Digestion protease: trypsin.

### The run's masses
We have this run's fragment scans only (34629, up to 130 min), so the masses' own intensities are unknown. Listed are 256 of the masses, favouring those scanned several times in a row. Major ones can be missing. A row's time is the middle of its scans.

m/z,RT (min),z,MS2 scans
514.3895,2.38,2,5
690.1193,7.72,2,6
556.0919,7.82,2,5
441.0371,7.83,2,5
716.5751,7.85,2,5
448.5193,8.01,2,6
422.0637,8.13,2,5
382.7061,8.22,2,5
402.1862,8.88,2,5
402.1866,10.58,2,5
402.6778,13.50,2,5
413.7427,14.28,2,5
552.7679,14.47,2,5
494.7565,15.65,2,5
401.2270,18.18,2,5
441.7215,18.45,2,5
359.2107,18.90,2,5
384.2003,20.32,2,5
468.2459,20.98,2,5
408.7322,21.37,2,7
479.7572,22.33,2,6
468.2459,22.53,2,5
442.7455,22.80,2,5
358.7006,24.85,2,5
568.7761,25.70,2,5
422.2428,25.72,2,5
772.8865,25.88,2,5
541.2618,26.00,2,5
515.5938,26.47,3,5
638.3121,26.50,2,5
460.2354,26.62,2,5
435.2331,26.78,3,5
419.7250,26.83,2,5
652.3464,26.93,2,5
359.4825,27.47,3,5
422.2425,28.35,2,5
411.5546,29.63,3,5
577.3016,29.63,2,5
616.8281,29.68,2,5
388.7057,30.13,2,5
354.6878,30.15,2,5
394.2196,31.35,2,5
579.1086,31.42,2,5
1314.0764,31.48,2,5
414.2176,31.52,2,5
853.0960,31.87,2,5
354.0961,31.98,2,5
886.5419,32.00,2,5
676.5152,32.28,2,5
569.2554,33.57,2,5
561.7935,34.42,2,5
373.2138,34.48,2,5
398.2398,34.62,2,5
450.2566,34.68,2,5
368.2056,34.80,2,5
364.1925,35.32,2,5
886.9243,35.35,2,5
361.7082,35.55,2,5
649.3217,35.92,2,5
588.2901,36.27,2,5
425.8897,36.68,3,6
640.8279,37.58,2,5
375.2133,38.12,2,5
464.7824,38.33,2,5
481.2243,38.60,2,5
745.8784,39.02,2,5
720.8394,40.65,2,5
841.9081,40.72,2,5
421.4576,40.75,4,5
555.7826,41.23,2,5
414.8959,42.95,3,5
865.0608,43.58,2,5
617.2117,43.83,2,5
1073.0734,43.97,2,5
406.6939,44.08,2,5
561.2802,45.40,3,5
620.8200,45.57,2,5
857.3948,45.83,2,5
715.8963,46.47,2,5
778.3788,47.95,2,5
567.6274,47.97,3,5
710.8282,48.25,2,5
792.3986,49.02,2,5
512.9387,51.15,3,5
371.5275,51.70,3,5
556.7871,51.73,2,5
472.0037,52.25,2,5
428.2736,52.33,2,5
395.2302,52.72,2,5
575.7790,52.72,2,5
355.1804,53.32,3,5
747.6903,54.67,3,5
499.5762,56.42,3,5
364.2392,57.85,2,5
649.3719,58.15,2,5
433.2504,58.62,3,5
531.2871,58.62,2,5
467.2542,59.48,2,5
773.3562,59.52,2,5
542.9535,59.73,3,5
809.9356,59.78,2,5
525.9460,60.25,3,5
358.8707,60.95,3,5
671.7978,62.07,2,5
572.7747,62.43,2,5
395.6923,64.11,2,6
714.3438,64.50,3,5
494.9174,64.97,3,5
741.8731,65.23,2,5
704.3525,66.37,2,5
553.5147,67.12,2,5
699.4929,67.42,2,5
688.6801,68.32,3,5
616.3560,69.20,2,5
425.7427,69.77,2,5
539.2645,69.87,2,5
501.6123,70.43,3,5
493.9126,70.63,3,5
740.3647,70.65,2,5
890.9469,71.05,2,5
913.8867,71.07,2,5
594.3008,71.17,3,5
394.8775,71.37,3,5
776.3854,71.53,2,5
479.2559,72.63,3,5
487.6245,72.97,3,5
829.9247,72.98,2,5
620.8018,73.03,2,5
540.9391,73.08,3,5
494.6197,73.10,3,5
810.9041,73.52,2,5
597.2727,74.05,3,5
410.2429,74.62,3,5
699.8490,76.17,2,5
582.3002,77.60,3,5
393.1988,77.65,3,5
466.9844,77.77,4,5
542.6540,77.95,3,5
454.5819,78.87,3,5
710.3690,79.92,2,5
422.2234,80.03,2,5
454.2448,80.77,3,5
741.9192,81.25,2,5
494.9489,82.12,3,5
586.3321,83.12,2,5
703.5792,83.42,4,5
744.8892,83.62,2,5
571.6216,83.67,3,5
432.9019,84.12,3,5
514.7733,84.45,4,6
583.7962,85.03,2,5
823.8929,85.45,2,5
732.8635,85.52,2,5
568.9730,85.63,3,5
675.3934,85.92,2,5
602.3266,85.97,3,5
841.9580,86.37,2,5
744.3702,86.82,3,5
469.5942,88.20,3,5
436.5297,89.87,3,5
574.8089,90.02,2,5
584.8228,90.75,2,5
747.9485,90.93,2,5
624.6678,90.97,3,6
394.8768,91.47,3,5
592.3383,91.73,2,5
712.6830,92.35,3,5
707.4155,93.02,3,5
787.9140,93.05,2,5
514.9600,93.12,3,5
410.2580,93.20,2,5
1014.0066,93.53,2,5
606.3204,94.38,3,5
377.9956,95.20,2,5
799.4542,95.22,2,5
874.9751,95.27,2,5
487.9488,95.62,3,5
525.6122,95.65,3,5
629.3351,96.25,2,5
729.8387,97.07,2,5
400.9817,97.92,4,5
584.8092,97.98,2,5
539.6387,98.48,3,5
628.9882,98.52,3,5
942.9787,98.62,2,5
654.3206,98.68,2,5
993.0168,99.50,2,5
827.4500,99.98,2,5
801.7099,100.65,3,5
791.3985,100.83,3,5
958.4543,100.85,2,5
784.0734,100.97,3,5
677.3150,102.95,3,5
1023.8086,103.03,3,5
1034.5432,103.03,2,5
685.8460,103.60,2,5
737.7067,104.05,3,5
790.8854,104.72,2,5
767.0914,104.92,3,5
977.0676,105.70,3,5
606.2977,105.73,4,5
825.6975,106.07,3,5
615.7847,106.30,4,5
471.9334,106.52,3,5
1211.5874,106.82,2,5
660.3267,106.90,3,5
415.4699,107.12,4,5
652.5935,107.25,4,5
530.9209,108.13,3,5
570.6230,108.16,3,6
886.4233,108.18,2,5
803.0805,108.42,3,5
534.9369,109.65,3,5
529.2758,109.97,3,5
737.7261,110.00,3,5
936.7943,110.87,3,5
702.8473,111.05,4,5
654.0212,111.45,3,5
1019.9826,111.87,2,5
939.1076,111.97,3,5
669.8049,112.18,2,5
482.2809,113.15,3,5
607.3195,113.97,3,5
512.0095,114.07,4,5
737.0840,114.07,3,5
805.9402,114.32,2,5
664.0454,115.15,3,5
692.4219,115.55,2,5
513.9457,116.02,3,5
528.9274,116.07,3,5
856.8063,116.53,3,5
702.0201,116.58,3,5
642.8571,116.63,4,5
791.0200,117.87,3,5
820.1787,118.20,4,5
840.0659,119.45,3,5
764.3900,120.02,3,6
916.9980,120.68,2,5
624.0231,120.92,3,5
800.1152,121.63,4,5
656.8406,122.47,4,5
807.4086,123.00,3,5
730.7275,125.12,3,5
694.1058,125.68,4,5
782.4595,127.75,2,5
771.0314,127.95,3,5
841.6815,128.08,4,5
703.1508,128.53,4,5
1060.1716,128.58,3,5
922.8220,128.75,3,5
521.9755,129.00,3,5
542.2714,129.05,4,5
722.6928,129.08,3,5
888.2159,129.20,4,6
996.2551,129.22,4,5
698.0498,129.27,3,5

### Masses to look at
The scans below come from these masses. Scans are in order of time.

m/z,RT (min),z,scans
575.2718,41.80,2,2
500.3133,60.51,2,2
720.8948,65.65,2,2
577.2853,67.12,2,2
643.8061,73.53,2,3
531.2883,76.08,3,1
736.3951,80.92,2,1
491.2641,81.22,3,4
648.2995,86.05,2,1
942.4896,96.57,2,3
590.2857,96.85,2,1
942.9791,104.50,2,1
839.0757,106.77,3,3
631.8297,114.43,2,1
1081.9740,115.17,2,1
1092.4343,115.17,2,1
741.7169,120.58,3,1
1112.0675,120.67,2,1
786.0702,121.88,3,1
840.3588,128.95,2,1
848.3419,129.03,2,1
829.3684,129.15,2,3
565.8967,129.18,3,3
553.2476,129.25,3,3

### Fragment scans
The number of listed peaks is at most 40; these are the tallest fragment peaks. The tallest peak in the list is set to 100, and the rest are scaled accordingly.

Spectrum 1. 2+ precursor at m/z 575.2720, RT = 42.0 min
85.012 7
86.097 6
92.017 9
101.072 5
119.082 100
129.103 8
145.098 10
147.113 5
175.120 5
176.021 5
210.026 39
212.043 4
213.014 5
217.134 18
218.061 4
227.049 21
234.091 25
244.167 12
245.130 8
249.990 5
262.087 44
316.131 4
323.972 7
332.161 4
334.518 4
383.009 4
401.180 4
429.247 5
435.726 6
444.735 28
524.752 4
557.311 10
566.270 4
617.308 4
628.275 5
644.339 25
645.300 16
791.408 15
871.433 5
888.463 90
Assignment: TC[Carbamidomethyl]PFSGANAPK, probability 0.99
Assignments: 129.103 [y1-H2O] | 147.113 [y1] | 217.134 [internal PF-CO] | 234.091 [a2] | 244.167 [y2] | 245.130 [internal PF] | 262.087 [b2] | 332.161 [internal PFS] | 429.247 [y4] | 435.726 [y9-H2O++] | 444.735 [y9++] | 524.752 [y10++] | 557.311 [y6] | 566.270 [precursor-H2O++] | 644.339 [y7] | 791.408 [y8] | 871.433 [y9-NH3] | 888.463 [y9]

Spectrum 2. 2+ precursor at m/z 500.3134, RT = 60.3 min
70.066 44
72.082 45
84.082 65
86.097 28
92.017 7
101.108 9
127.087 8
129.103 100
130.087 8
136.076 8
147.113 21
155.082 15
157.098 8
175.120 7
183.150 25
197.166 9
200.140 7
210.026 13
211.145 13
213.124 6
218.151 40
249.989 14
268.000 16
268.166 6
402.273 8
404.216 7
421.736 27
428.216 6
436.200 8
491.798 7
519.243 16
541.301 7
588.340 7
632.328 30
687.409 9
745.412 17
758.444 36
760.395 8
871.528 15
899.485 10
Assignment: KLAVADAIAK, probability 0.99
Assignments: 72.082 [Imm-V] | 84.082 [Imm-K-NH3] | 86.097 [Imm-L/I] | 101.108 [a1] | 129.103 [y1-H2O] | 130.087 [y1-NH3] | 147.113 [y1] | 200.140 [y2-H2O] | 218.151 [y2] | 402.273 [y4] | 491.798 [precursor-NH3++] | 588.340 [y6] | 687.409 [y7] | 758.444 [y8] | 871.528 [y9]
Probable second peptide in the scan: VGPLLDADAK, charge 2, m/z 499.78; its peaks: 157.098 [b2] | 404.216 [y4] | 519.243 [y5] | 632.328 [y6] | 745.412 [y7] | 899.485 [y9]

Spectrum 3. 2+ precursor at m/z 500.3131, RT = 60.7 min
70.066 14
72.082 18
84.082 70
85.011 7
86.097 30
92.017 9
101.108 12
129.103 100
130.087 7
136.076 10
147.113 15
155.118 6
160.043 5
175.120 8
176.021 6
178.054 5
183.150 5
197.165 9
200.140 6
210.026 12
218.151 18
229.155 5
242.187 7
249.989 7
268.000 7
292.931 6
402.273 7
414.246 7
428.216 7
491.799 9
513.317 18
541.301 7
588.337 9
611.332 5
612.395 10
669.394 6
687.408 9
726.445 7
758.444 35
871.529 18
The same precursor as scan 2 and at about the same time. Shared peaks include scan 2's y1, y2, y4, y6, y7, y8 and y9.
Assignment: KLAVADAIAK, probability 0.99
Assignments: 72.082 [Imm-V] | 84.082 [Imm-K-NH3] | 86.097 [Imm-L/I] | 101.108 [a1] | 129.103 [y1-H2O] | 130.087 [y1-NH3] | 147.113 [y1] | 200.140 [y2-H2O] | 218.151 [y2] | 242.187 [b2] | 402.273 [y4] | 491.799 [precursor-NH3++] | 588.337 [y6] | 669.394 [b7] | 687.408 [y7] | 758.444 [y8] | 871.529 [y9]

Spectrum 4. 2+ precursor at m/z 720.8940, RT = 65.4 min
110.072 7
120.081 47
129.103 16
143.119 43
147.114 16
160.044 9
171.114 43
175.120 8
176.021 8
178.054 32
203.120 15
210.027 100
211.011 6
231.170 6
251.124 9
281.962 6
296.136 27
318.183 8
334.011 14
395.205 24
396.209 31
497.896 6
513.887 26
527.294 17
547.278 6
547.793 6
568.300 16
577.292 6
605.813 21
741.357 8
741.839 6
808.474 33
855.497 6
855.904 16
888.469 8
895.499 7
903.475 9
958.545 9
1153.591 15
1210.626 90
Assignment: VAAERPAVTGGSGGIV, probability 0.70
Assignments: 143.119 [a2] | 171.114 [b2] | 231.170 [y2] | 527.294 [b5] | 568.300 [b13-H2O++] | 577.292 [b13++] | 605.813 [b14++] | 895.499 [b9] | 1153.591 [b13] | 1210.626 [b14]

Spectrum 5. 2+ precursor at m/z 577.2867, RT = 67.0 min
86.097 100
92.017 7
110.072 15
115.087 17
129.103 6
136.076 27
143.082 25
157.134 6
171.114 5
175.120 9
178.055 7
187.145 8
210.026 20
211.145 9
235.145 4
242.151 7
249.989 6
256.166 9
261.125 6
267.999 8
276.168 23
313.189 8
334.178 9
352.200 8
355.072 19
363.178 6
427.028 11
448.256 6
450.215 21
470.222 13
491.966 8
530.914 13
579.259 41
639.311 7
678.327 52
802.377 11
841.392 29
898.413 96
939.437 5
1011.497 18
Assignment: AALGYVESGMR, probability 0.99
Assignments: 86.097 [Imm-L/I] | 115.087 [a2] | 136.076 [Imm-Y] | 143.082 [b2] | 171.114 [internal LG] | 175.120 [y1] | 242.151 [internal ALG] | 256.166 [b3] | 313.189 [b4] | 334.178 [internal LGY] | 450.215 [y4] | 579.259 [y5] | 678.327 [y6] | 841.392 [y7] | 898.413 [y8] | 1011.497 [y9]

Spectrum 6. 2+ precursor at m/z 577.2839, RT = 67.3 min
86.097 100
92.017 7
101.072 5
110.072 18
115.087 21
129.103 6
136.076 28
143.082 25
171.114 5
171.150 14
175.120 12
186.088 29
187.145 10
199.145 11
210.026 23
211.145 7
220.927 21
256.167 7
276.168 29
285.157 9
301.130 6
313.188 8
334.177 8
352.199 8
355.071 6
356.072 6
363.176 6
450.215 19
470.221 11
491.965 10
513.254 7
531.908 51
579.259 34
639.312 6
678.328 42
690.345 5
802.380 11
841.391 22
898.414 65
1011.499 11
The same precursor as scan 5 and at about the same time. Recurring here: that scan's b4, y1, y4, y5, y6, y7, y8 and y9.
Assignment: AALGYVESGMR, probability 0.90
Assignments: 86.097 [Imm-L/I] | 115.087 [a2] | 136.076 [Imm-Y] | 143.082 [b2] | 171.114 [internal LG] | 175.120 [y1] | 256.167 [b3] | 313.188 [b4] | 334.177 [internal LGY] | 450.215 [y4] | 579.259 [y5] | 678.328 [y6] | 841.391 [y7] | 898.414 [y8] | 1011.499 [y9]

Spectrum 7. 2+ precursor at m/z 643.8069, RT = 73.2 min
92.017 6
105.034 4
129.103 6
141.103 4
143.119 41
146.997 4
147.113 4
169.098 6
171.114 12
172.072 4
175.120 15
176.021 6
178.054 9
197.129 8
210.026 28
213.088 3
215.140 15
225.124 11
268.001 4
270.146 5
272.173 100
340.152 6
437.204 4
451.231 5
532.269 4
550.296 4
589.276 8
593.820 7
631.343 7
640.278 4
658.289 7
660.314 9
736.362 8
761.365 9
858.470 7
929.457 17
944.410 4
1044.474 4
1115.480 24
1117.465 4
Assignment: ELDPATAAMDPR, probability 0.99
Assignments: 141.103 [internal PA-CO] | 169.098 [internal PA] | 175.120 [y1] | 213.088 [internal DP] | 215.140 [a2] | 225.124 [b2-H2O] | 270.146 [internal PAT] | 272.173 [y2] | 340.152 [b3-H2O] | 437.204 [b4-H2O] | 589.276 [y5] | 660.314 [y6] | 761.365 [y7] | 929.457 [y9] | 1044.474 [y10]

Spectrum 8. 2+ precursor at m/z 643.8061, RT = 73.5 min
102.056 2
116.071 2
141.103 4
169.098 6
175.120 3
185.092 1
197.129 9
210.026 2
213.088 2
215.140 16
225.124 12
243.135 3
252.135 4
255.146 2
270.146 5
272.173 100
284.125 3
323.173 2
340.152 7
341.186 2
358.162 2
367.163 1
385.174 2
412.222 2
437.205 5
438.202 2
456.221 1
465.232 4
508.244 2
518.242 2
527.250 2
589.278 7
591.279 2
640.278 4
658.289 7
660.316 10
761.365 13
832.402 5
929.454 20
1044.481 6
The same precursor as scan 7 and at about the same time. Shared peaks include scan 7's y1, y2, y5, y6, y7, y9 and y10.
Assignment: ELDPATAAMDPR, probability 0.99
Assignments: 102.056 [a1] | 141.103 [internal PA-CO] | 169.098 [internal PA] | 175.120 [y1] | 185.092 [internal DP-CO] | 213.088 [internal DP] | 215.140 [a2] | 225.124 [b2-H2O] | 243.135 [b2] | 252.135 [internal PAT-H2O] | 255.146 [y2-NH3] | 270.146 [internal PAT] | 272.173 [y2] | 284.125 [internal DPA] | 340.152 [b3-H2O] | 341.186 [internal PATA] | 358.162 [b3] | 385.174 [internal DPAT] | 412.222 [internal PATAA] | 437.205 [b4-H2O] | 456.221 [y9-H2O++] | 465.232 [y9++] | 508.244 [b5-H2O] | 518.242 [y4] | 589.278 [y5] | 660.316 [y6] | 761.365 [y7] | 832.402 [y8] | 929.454 [y9] | 1044.481 [y10]

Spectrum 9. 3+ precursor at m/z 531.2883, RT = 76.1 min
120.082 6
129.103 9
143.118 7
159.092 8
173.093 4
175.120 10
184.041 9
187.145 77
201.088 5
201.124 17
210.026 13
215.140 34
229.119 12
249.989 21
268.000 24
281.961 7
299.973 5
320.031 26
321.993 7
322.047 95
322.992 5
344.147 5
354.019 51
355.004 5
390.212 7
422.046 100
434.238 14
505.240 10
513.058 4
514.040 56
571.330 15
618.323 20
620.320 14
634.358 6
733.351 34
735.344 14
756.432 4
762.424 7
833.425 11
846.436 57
Assignment: SSKPTIAAVDWGTTR via the M+2 peak, probability 0.80
Assignments: 159.092 [Imm-W] | 175.120 [y1] | 434.238 [y4] | 620.320 [y5] | 735.344 [y6] | 756.432 [b8]

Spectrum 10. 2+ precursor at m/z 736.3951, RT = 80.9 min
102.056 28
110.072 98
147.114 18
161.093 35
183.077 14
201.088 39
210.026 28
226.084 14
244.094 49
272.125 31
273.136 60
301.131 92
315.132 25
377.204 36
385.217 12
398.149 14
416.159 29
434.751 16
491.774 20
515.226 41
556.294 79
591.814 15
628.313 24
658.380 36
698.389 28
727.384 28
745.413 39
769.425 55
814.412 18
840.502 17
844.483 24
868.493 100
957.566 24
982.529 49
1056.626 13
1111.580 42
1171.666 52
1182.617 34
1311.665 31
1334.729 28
Assignment: HYDVIVSPAITEK, probability 0.99
Assignments: 102.056 [Imm-E] | 110.072 [Imm-H] | 147.114 [y1] | 273.136 [a2] | 301.131 [b2] | 377.204 [y3] | 398.149 [b3-H2O] | 416.159 [b3] | 515.226 [b4] | 628.313 [b5] | 658.380 [y6] | 727.384 [b6] | 745.413 [y7] | 814.412 [b7] | 844.483 [y8] | 957.566 [y9] | 1056.626 [y10] | 1171.666 [y11] | 1334.729 [y12]
Probable second peptide in the scan: VRLEAEAVNEAEAA, charge 2, m/z 736.37; its peaks: 161.093 [y2] | 698.389 [b6] | 769.425 [b7] | 868.493 [b8] | 1111.580 [b10] | 1182.617 [b11] | 1311.665 [b12]

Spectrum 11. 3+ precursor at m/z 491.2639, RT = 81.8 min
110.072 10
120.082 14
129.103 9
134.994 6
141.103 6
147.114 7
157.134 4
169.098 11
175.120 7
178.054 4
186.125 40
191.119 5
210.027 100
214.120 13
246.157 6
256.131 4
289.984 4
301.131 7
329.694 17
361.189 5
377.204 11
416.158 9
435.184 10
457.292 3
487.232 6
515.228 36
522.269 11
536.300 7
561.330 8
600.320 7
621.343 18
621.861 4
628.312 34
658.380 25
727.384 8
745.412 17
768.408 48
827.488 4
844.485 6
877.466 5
The same neutral mass as scan 10, at another charge. Recurring here: scan 10's b4, b5, b6, y1, y3, y6, y7 and y8.
Assignment: HYDVIVSPAITEK, probability 0.99
Assignments: 110.072 [Imm-H] | 129.103 [y1-H2O] | 147.114 [y1] | 256.131 [internal SPA] | 301.131 [b2] | 329.694 [y6++] | 377.204 [y3] | 416.158 [b3] | 487.232 [a4] | 515.228 [b4] | 561.330 [y5] | 600.320 [a5] | 628.312 [b5] | 658.380 [y6] | 727.384 [b6] | 745.412 [y7] | 844.485 [y8]

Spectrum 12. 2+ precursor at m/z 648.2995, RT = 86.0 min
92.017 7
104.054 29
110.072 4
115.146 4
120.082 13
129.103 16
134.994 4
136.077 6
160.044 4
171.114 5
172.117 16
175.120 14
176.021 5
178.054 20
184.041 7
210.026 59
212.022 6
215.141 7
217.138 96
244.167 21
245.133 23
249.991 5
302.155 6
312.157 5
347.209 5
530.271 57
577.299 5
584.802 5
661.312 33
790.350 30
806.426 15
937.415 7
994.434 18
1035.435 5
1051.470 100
Assignment: MLGGFEMPNSGR, probability 0.99
Assignments: 104.054 [Imm-M] | 120.082 [Imm-F] | 171.114 [internal LG] | 175.120 [y1] | 217.138 [a2] | 245.133 [b2] | 302.155 [b3] | 530.271 [y5] | 661.312 [y6] | 790.350 [y7] | 937.415 [y8] | 1051.470 [y10]

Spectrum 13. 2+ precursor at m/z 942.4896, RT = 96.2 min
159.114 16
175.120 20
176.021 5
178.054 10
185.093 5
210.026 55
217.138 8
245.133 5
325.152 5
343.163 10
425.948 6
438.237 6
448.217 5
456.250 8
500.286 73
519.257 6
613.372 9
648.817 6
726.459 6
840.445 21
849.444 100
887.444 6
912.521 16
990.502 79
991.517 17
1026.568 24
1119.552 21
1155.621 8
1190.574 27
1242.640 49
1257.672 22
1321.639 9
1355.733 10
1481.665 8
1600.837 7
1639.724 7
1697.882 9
Assignment: SVPSGTLSENGELLPLDR, probability 0.99
Assignments: 159.114 [a2] | 175.120 [y1] | 185.093 [internal PS] | 343.163 [internal PSGT] | 456.250 [internal PSGTL] | 500.286 [y4] | 613.372 [y5] | 726.459 [y6] | 840.445 [y16-H2O++] | 849.444 [y16++] | 912.521 [y8] | 1026.568 [y9] | 1155.621 [y10] | 1242.640 [y11] | 1355.733 [y12] | 1600.837 [y15] | 1697.882 [y16]

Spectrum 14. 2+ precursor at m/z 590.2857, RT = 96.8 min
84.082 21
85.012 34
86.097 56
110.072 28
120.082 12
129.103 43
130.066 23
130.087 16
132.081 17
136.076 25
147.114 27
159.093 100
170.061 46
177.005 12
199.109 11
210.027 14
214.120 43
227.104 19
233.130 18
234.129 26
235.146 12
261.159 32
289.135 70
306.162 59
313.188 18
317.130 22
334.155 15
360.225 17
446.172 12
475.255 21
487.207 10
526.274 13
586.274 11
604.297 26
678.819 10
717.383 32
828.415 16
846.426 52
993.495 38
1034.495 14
Assignment: WFEIEDVNK, probability 0.99
Assignments: 84.082 [Imm-K-NH3] | 86.097 [Imm-L/I] | 120.082 [Imm-F] | 129.103 [y1-H2O] | 130.087 [y1-NH3] | 147.114 [y1] | 159.093 [Imm-W] | 214.120 [internal VN] | 261.159 [y2] | 306.162 [a2] | 334.155 [b2] | 360.225 [y3] | 475.255 [y4] | 487.207 [internal EIED] | 604.297 [y5] | 717.383 [y6] | 828.415 [y7-H2O] | 846.426 [y7] | 993.495 [y8]

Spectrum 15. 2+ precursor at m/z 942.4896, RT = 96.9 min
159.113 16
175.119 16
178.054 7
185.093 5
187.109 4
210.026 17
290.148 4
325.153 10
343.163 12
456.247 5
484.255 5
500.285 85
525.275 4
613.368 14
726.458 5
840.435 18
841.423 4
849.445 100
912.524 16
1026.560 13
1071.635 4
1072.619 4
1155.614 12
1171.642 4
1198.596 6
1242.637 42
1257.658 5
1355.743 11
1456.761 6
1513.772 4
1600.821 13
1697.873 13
Same precursor as scan 13. Recurring here: that scan's y8, y9, y10, y11, y12, y15, y16 and y16++.
Assignment: SVPSGTLSENGELLPLDR, probability 0.99
Assignments: 159.113 [a2] | 175.119 [y1] | 185.093 [internal PS] | 187.109 [b2] | 290.148 [y2] | 343.163 [internal PSGT] | 456.247 [internal PSGTL] | 500.285 [y4] | 613.368 [y5] | 726.458 [y6] | 840.435 [y16-H2O++] | 849.445 [y16++] | 912.524 [y8] | 1026.560 [y9] | 1155.614 [y10] | 1242.637 [y11] | 1355.743 [y12] | 1456.761 [y13] | 1513.772 [y14] | 1600.821 [y15] | 1697.873 [y16]

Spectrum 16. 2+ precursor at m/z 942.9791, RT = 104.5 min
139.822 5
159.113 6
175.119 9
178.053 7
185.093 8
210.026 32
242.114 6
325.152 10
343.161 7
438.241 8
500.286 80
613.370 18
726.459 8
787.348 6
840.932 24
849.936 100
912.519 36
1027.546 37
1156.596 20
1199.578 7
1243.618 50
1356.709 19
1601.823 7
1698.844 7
Compared with scan 13, this peptide measures about 0.98 Da heavier. Recurring here: that scan's y1, y4, y5, y6 and y8. Moved by the same mass: that scan's y9 to 1027.546, y10 to 1156.596, y11 to 1243.618, y12 to 1356.709, y15 to 1601.823.
Assignment: SVPSGTLSEN[Deamidated]GELLPLDR, probability 0.99
Assignments: 159.113 [a2] | 175.119 [y1] | 185.093 [internal PS] | 242.114 [internal PSG] | 343.161 [internal PSGT] | 500.286 [y4] | 613.370 [y5] | 726.459 [y6] | 840.932 [y16-H2O++] | 849.936 [y16++] | 912.519 [y8] | 1027.546 [y9] | 1156.596 [y10] | 1243.618 [y11] | 1356.709 [y12] | 1601.823 [y15] | 1698.844 [y16]

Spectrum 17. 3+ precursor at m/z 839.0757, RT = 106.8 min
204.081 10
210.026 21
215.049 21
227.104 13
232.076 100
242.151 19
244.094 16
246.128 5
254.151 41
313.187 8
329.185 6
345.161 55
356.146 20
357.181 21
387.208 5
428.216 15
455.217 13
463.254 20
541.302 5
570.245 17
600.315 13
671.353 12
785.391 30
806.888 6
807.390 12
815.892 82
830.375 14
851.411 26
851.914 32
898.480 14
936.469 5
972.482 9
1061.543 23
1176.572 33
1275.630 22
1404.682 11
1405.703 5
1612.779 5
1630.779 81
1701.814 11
Assignment: AC[Carbamidomethyl]LLDAGLAPEEVDYINAHGTGTK, probability 0.99
Assignments: 204.081 [a2] | 227.104 [internal PE] | 232.076 [b2] | 242.151 [internal AGL] | 244.094 [internal DAG] | 313.187 [internal AGLA] | 345.161 [b3] | 356.146 [internal PEE] | 357.181 [internal LDAG] | 387.208 [internal C[Carbamidomethyl]LL] | 455.217 [internal PEEV] | 463.254 [y5] | 570.245 [internal PEEVD] | 600.315 [y6] | 671.353 [y7] | 785.391 [y8] | 806.888 [y15-H2O++] | 815.892 [y15++] | 851.411 [y16++] | 851.914 [y16++ M+1] | 898.480 [y9] | 936.469 [y18++] | 1061.543 [y10] | 1176.572 [y11] | 1275.630 [y12] | 1404.682 [y13] | 1612.779 [y15-H2O] | 1630.779 [y15] | 1701.814 [y16]

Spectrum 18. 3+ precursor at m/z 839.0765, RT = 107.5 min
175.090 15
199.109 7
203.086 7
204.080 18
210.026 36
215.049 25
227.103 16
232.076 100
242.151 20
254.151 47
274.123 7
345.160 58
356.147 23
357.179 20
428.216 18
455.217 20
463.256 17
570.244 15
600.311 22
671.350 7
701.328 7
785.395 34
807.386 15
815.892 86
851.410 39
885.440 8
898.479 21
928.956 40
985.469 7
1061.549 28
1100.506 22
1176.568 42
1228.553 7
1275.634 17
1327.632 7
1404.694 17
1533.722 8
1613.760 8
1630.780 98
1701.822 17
Same precursor as scan 17. Shared peaks include scan 17's y10, y11, y12, y13, y15, y15++, y16 and y16++.
Assignment: AC[Carbamidomethyl]LLDAGLAPEEVDYINAHGTGTK, probability 0.99
Assignments: 199.109 [internal PE-CO] | 204.080 [a2] | 227.103 [internal PE] | 232.076 [b2] | 242.151 [internal AGL] | 274.123 [internal C[Carbamidomethyl]L] | 345.160 [b3] | 356.147 [internal PEE] | 357.179 [internal LDAG] | 455.217 [internal PEEV] | 463.256 [y5] | 570.244 [internal PEEVD] | 600.311 [y6] | 671.350 [y7] | 701.328 [b7] | 785.395 [y8] | 807.386 [y15-NH3++] | 815.892 [y15++] | 851.410 [y16++] | 885.440 [b9] | 898.479 [y9] | 1061.549 [y10] | 1176.568 [y11] | 1275.634 [y12] | 1404.694 [y13] | 1533.722 [y14] | 1613.760 [y15-NH3] | 1630.780 [y15] | 1701.822 [y16]

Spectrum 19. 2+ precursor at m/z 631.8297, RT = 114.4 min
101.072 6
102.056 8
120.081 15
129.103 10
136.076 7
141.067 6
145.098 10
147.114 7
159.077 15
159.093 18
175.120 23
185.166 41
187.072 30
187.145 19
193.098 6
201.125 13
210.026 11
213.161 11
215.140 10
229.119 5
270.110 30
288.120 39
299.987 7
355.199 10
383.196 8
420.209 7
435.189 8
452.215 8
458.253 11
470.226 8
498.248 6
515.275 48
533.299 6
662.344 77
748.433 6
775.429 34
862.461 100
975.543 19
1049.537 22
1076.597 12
Assignment: GETLSIFGPWR, probability 0.99
Assignments: 102.056 [Imm-E] | 120.081 [Imm-F] | 159.077 [a2] | 159.093 [Imm-W] | 175.120 [y1] | 187.072 [b2] | 187.145 [internal TL-CO] | 201.125 [internal LS] | 215.140 [internal TL] | 270.110 [b3-H2O] | 288.120 [b3] | 383.196 [b4-H2O] | 458.253 [y3] | 470.226 [b5-H2O] | 498.248 [y4-NH3] | 515.275 [y4] | 662.344 [y5] | 775.429 [y6] | 862.461 [y7] | 975.543 [y8] | 1076.597 [y9]

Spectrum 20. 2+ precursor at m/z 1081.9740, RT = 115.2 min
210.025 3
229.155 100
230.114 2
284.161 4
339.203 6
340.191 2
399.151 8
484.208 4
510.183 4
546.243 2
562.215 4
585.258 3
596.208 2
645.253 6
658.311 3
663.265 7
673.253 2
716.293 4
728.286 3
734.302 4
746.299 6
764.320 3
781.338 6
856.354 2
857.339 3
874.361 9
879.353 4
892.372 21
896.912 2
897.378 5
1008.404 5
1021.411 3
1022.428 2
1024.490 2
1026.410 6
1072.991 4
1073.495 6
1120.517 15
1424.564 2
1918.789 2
Assignment: TSIEDGMYEP[Oxidation]EGDYTTQPL via the M+1 peak, probability 0.80
Assignments: 229.155 [y2] | 230.114 [internal TQ] | 284.161 [b3-H2O] | 339.203 [y3-H2O] | 340.191 [y3-NH3] | 546.243 [b5] | 585.258 [b6-H2O] | 716.293 [b7-H2O] | 734.302 [b7] | 879.353 [b8-H2O] | 1008.404 [b9-H2O] | 1026.410 [b9]

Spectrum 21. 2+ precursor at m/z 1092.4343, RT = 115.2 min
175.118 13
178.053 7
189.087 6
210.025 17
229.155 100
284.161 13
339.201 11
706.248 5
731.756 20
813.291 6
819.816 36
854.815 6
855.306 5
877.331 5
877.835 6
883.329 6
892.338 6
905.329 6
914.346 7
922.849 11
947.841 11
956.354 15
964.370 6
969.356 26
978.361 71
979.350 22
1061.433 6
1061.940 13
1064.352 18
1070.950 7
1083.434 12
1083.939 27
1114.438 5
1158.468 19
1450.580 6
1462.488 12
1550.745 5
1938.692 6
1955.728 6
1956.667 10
Assignment: TSIEDGMYEPEGDYTTQPL + a calcium ion in place of two protons (+37.947 Da) (site open), probability 0.40
Assignments: 189.087 [b2] | 229.155 [y2] | 284.161 [b3-H2O] | 1083.434 [precursor-H2O++] | 1083.939 [precursor-H2O++ M+1] | 1158.468 [y10] | 1450.580 [y12] | 1938.692 [b17-NH3] | 1955.728 [b17]

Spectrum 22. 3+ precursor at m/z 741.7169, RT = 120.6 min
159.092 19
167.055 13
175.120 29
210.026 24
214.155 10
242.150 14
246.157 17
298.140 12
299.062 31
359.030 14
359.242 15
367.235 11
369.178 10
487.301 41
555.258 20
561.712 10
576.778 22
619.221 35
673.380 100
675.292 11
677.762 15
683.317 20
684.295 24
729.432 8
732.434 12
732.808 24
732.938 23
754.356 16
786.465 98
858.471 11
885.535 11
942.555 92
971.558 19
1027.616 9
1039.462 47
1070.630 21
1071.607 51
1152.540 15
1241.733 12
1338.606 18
Assignment: APEAWQAGGGNLEGVIWQIAR, probability 0.99
Assignments: 159.092 [Imm-W] | 175.120 [y1] | 214.155 [internal QI-CO] | 242.150 [internal QI] | 246.157 [y2] | 298.140 [b3] | 359.242 [y3] | 369.178 [b4] | 487.301 [y4] | 555.258 [b5] | 673.380 [y5] | 683.317 [b6] | 754.356 [b7] | 786.465 [y6] | 885.535 [y7] | 942.555 [y8] | 1039.462 [b11] | 1071.607 [y9] | 1152.540 [b12] | 1338.606 [b14]

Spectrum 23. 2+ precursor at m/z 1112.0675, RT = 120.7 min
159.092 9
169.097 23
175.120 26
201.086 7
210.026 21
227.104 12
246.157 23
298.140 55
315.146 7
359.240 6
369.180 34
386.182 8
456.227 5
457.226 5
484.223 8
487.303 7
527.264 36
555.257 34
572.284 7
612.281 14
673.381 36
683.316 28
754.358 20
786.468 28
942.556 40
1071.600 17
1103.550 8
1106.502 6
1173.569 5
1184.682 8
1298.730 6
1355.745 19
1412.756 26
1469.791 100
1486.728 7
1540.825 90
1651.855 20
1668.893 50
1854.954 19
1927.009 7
Same neutral mass as scan 22, at another charge and at about the same time. The peaks in common include that scan's y1, y2, y3, y4, y5, y6, y8 and y9.
Assignment: APEAWQAGGGNLEGVIWQIAR, probability 0.99
Assignments: 159.092 [Imm-W] | 169.097 [b2] | 175.120 [y1] | 201.086 [internal EA] | 227.104 [internal PE] | 246.157 [y2] | 298.140 [b3] | 315.146 [internal WQ] | 359.240 [y3] | 369.180 [b4] | 386.182 [internal AWQ] | 484.223 [internal PEAW] | 487.303 [y4] | 527.264 [a5] | 555.257 [b5] | 612.281 [internal PEAWQ] | 673.381 [y5] | 683.316 [b6] | 754.358 [b7] | 786.468 [y6] | 942.556 [y8] | 1071.600 [y9] | 1103.550 [precursor-NH3++] | 1184.682 [y10] | 1298.730 [y11] | 1355.745 [y12] | 1412.756 [y13] | 1469.791 [y14] | 1540.825 [y15] | 1651.855 [y16-NH3] | 1668.893 [y16] | 1854.954 [y17]

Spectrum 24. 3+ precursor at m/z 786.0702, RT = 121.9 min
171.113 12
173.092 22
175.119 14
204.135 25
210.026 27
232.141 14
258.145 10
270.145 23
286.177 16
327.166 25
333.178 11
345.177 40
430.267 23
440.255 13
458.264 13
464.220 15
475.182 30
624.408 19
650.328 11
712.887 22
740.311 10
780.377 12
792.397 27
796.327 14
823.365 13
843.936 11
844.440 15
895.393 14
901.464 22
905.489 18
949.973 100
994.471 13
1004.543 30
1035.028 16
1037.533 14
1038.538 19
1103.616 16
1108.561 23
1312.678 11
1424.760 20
Assignment: SSLGLPDFDPSHVVIAASVMEGK, probability 0.99
Assignments: 171.113 [internal LG] | 204.135 [y2] | 258.145 [internal SLG] | 270.145 [b3-H2O] | 327.166 [b4-H2O] | 333.178 [y3] | 345.177 [b4] | 430.267 [a5] | 440.255 [b5-H2O] | 458.264 [b5] | 464.220 [y4] | 475.182 [internal PDFD] | 650.328 [y6] | 712.887 [y14++] | 792.397 [y8] | 843.936 [y16++] | 844.440 [y16++ M+1] | 905.489 [y9] | 949.973 [y18++] | 1004.543 [y10] | 1035.028 [y20++] | 1103.616 [y11] | 1424.760 [y14]

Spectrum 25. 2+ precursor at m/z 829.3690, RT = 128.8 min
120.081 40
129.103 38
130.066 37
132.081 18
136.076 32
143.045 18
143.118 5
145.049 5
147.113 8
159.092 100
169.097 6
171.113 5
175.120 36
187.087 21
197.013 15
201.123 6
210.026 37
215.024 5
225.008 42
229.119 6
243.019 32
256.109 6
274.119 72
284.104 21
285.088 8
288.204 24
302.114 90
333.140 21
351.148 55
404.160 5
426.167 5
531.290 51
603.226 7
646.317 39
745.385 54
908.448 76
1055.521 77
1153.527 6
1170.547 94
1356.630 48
Assignment: DWWDFYVDNEIR, probability 0.99
Assignments: 120.081 [Imm-F] | 136.076 [Imm-Y] | 159.092 [Imm-W] | 175.120 [y1] | 274.119 [a2] | 284.104 [b2-H2O] | 288.204 [y2] | 302.114 [b2] | 426.167 [internal DFY] | 531.290 [y4] | 603.226 [b4] | 646.317 [y5] | 745.385 [y6] | 908.448 [y7] | 1055.521 [y8] | 1153.527 [y9-NH3] | 1170.547 [y9] | 1356.630 [y10]

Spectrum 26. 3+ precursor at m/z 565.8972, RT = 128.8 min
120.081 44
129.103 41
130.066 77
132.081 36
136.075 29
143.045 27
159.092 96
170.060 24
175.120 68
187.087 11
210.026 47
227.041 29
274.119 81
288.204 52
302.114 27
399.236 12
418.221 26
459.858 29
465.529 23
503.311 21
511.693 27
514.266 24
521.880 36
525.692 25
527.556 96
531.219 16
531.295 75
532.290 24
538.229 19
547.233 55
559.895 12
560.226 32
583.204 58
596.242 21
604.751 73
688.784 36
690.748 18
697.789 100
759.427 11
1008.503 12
Against scan 25, this peptide measures about 37.95 Da heavier. The peaks in common include that scan's b2, y1, y2 and y4.
Assignment: DWWDFYVDNEIR, carrying a calcium ion in place of two protons (+37.947 Da) at an undetermined site, probability 0.90
Assignments: 120.081 [Imm-F] | 136.075 [Imm-Y] | 159.092 [Imm-W] | 175.120 [y1] | 274.119 [a2] | 288.204 [y2] | 302.114 [b2] | 399.236 [y3-H2O] | 465.529 [y10+++] | 514.266 [y4-NH3] | 527.556 [y11+++] | 531.295 [y4] | 538.229 [y8-H2O++] | 547.233 [y8++] | 559.895 [precursor-H2O+++] | 560.226 [precursor-NH3+++] | 596.242 [y9-NH3++] | 604.751 [y9++] | 688.784 [y10-H2O++] | 697.789 [y10++]

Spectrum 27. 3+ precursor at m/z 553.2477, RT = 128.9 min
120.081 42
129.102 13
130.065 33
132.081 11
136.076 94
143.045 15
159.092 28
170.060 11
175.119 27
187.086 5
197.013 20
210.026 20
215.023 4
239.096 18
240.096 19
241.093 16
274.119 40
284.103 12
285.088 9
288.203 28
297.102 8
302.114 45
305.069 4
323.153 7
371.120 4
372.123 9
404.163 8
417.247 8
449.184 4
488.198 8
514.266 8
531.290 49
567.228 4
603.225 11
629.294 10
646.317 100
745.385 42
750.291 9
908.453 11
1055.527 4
Same neutral mass as scan 25, in a different charge state and at about the same time. The peaks in common include that scan's b4, y1, y2, y4, y5, y6, y7 and y8.
Assignment: DWWDFYVDNEIR, probability 0.99
Assignments: 120.081 [Imm-F] | 136.076 [Imm-Y] | 159.092 [Imm-W] | 175.119 [y1] | 274.119 [a2] | 284.103 [b2-H2O] | 288.203 [y2] | 302.114 [b2] | 417.247 [y3] | 449.184 [internal WDF] | 488.198 [b3] | 514.266 [y4-NH3] | 531.290 [y4] | 603.225 [b4] | 629.294 [y5-NH3] | 646.317 [y5] | 745.385 [y6] | 750.291 [b5] | 908.453 [y7] | 1055.527 [y8]

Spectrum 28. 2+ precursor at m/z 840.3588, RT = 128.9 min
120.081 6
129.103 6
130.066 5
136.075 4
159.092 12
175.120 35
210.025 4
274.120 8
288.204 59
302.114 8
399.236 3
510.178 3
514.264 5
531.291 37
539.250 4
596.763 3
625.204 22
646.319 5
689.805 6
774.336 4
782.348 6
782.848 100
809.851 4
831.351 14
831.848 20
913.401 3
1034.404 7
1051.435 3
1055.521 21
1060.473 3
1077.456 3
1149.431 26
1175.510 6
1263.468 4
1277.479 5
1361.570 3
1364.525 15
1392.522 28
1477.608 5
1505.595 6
Compared with scan 25, this peptide measures about 21.98 Da heavier. Shared peaks include that scan's b2, y1, y2, y4, y5 and y8. Shifted by that mass: that scan's b4 to 625.204.
Assignment: DWWDFYVDNEIR with a sodium ion in place of a proton (+21.982 Da); the site is not settled, probability 0.90
Assignments: 120.081 [Imm-F] | 136.075 [Imm-Y] | 159.092 [Imm-W] | 175.120 [y1] | 274.120 [a2] | 288.204 [y2] | 302.114 [b2] | 399.236 [y3-H2O] | 510.178 [internal WWD[Cation:Na]] | 514.264 [y4-NH3] | 531.291 [y4] | 596.763 [y9++] | 625.204 [b4] | 646.319 [y5] | 689.805 [y10++] | 774.336 [y11-NH3++] | 782.848 [y11++] | 831.351 [precursor-H2O++] | 831.848 [precursor-NH3++] | 1034.404 [b7] | 1055.521 [y8] | 1149.431 [b8] | 1175.510 [y9-NH3] | 1263.468 [b9] | 1361.570 [y10-NH3] | 1364.525 [a10] | 1392.522 [b10] | 1477.608 [a11] | 1505.595 [b11]

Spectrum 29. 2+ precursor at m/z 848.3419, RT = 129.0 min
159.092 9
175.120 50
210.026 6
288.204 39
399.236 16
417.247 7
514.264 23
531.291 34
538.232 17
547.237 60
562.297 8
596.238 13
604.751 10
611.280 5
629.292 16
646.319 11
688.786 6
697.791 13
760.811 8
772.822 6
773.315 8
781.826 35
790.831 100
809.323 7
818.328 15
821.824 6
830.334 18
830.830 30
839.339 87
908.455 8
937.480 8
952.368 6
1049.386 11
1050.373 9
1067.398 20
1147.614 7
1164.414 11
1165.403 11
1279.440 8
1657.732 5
Same neutral mass as scan 26, at another charge and at about the same time. A modification may sit on another residue here, which would move the fragments between the two sites. Recurring here: that scan's y1, y2, y4, y9++ and y10++.
Assignment: DWWDFYVDNEIR and a calcium ion in place of two protons (+37.947 Da), position not fixed by the fragments, probability 0.90
Assignments: 159.092 [Imm-W] | 175.120 [y1] | 288.204 [y2] | 399.236 [y3-H2O] | 417.247 [y3] | 514.264 [y4-NH3] | 531.291 [y4] | 596.238 [y9-NH3++] | 604.751 [y9++] | 629.292 [y5-NH3] | 646.319 [y5] | 688.786 [y10-H2O++] | 697.791 [y10++] | 781.826 [y11-H2O++] | 790.831 [y11++] | 839.339 [precursor-H2O++] | 908.455 [y7] | 1050.373 [b7] | 1165.403 [b8] | 1279.440 [b9]

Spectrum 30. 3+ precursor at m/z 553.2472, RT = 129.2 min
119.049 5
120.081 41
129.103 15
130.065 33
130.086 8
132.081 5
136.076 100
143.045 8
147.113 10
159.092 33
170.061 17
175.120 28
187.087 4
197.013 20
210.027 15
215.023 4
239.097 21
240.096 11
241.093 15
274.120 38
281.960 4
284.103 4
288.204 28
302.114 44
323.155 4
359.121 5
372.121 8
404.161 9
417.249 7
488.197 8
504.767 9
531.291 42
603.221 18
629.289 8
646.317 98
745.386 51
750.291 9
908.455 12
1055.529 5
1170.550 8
Same precursor as scan 27 and at about the same time. The peaks in common include that scan's y1, y2, y3, y4, y5, y6, y7 and y8.
Assignment: DWWDFYVDNEIR, probability 0.99
Assignments: 120.081 [Imm-F] | 136.076 [Imm-Y] | 159.092 [Imm-W] | 175.120 [y1] | 274.120 [a2] | 284.103 [b2-H2O] | 288.204 [y2] | 302.114 [b2] | 359.121 [internal DNE] | 417.249 [y3] | 488.197 [b3] | 531.291 [y4] | 603.221 [b4] | 629.289 [y5-NH3] | 646.317 [y5] | 745.386 [y6] | 750.291 [b5] | 908.455 [y7] | 1055.529 [y8] | 1170.550 [y9]

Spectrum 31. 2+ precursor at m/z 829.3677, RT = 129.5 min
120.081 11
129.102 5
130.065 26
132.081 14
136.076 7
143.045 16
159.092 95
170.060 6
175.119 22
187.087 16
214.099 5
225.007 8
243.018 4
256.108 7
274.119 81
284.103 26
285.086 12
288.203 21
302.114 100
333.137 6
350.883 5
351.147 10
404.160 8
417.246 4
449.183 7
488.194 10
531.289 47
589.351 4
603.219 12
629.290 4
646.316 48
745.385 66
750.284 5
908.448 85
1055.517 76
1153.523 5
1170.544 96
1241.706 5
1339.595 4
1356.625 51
The same neutral mass as scan 27, in a different charge state. Recurring here: that scan's y1, y2, y3, y4, y5, y6, y7 and y8.
Assignment: DWWDFYVDNEIR, probability 0.99
Assignments: 120.081 [Imm-F] | 136.076 [Imm-Y] | 159.092 [Imm-W] | 175.119 [y1] | 274.119 [a2] | 284.103 [b2-H2O] | 288.203 [y2] | 302.114 [b2] | 417.246 [y3] | 449.183 [internal WDF] | 488.194 [b3] | 531.289 [y4] | 603.219 [b4] | 629.290 [y5-NH3] | 646.316 [y5] | 745.385 [y6] | 750.284 [b5] | 908.448 [y7] | 1055.517 [y8] | 1153.523 [y9-NH3] | 1170.544 [y9] | 1339.595 [y10-NH3] | 1356.625 [y10]

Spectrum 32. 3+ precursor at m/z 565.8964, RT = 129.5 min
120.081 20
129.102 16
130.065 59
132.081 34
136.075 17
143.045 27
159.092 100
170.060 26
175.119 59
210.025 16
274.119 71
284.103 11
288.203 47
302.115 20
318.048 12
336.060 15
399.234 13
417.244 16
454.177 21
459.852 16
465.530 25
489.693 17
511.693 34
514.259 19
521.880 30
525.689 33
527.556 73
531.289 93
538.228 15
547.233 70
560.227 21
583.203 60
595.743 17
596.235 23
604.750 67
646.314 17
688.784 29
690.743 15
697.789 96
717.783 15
The same neutral mass as scan 29, at another charge. A modification may sit on another residue here, which would move the fragments between the two sites. The peaks in common include that scan's y1, y2, y3, y4, y9++ and y10++.
Assignment: DWWDFYVDNEIR and a calcium ion in place of two protons (+37.947 Da), position not fixed by the fragments, probability 0.90
Assignments: 120.081 [Imm-F] | 136.075 [Imm-Y] | 159.092 [Imm-W] | 175.119 [y1] | 274.119 [a2] | 284.103 [b2-H2O] | 288.203 [y2] | 302.115 [b2] | 399.234 [y3-H2O] | 417.244 [y3] | 465.530 [y10+++] | 514.259 [y4-NH3] | 527.556 [y11+++] | 531.289 [y4] | 538.228 [y8-H2O++] | 547.233 [y8++] | 560.227 [precursor-NH3+++] | 595.743 [y9-H2O++] | 596.235 [y9-NH3++] | 604.750 [y9++] | 688.784 [y10-H2O++] | 697.789 [y10++]

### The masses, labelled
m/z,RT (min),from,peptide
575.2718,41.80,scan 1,TC[Carbamidomethyl]PFSGANAPK
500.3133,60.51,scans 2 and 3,KLAVADAIAK
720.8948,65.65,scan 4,VAAERPAVTGGSGGIV (uncertain)
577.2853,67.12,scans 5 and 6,AALGYVESGMR
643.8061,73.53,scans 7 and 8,ELDPATAAMDPR
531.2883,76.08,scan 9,SSKPTIAAVDWGTTR via the M+2 peak (uncertain)
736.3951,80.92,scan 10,HYDVIVSPAITEK
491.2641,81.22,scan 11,HYDVIVSPAITEK
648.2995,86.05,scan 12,MLGGFEMPNSGR
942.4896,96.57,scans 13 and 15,SVPSGTLSENGELLPLDR
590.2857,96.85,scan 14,WFEIEDVNK
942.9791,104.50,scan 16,SVPSGTLSEN[Deamidated]GELLPLDR
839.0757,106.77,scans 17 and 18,AC[Carbamidomethyl]LLDAGLAPEEVDYINAHGTGTK
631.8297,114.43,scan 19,GETLSIFGPWR
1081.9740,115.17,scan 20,TSIEDGMYEP[Oxidation]EGDYTTQPL via the M+1 peak (uncertain)
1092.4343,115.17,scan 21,TSIEDGMYEPEGDYTTQPL with a calcium ion in place of two protons (+37.947 Da) (unlocalised) (only a guess)
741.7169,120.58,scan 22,APEAWQAGGGNLEGVIWQIAR
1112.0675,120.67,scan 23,APEAWQAGGGNLEGVIWQIAR
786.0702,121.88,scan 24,SSLGLPDFDPSHVVIAASVMEGK
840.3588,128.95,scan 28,DWWDFYVDNEIR with a sodium ion in place of a proton (+21.982 Da); the site is not settled
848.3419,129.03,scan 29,DWWDFYVDNEIR with a calcium ion in place of two protons (+37.947 Da); the site is not settled
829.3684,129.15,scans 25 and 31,DWWDFYVDNEIR
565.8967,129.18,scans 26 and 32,DWWDFYVDNEIR with a calcium ion in place of two protons (+37.947 Da); the site is not settled
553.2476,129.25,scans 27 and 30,DWWDFYVDNEIR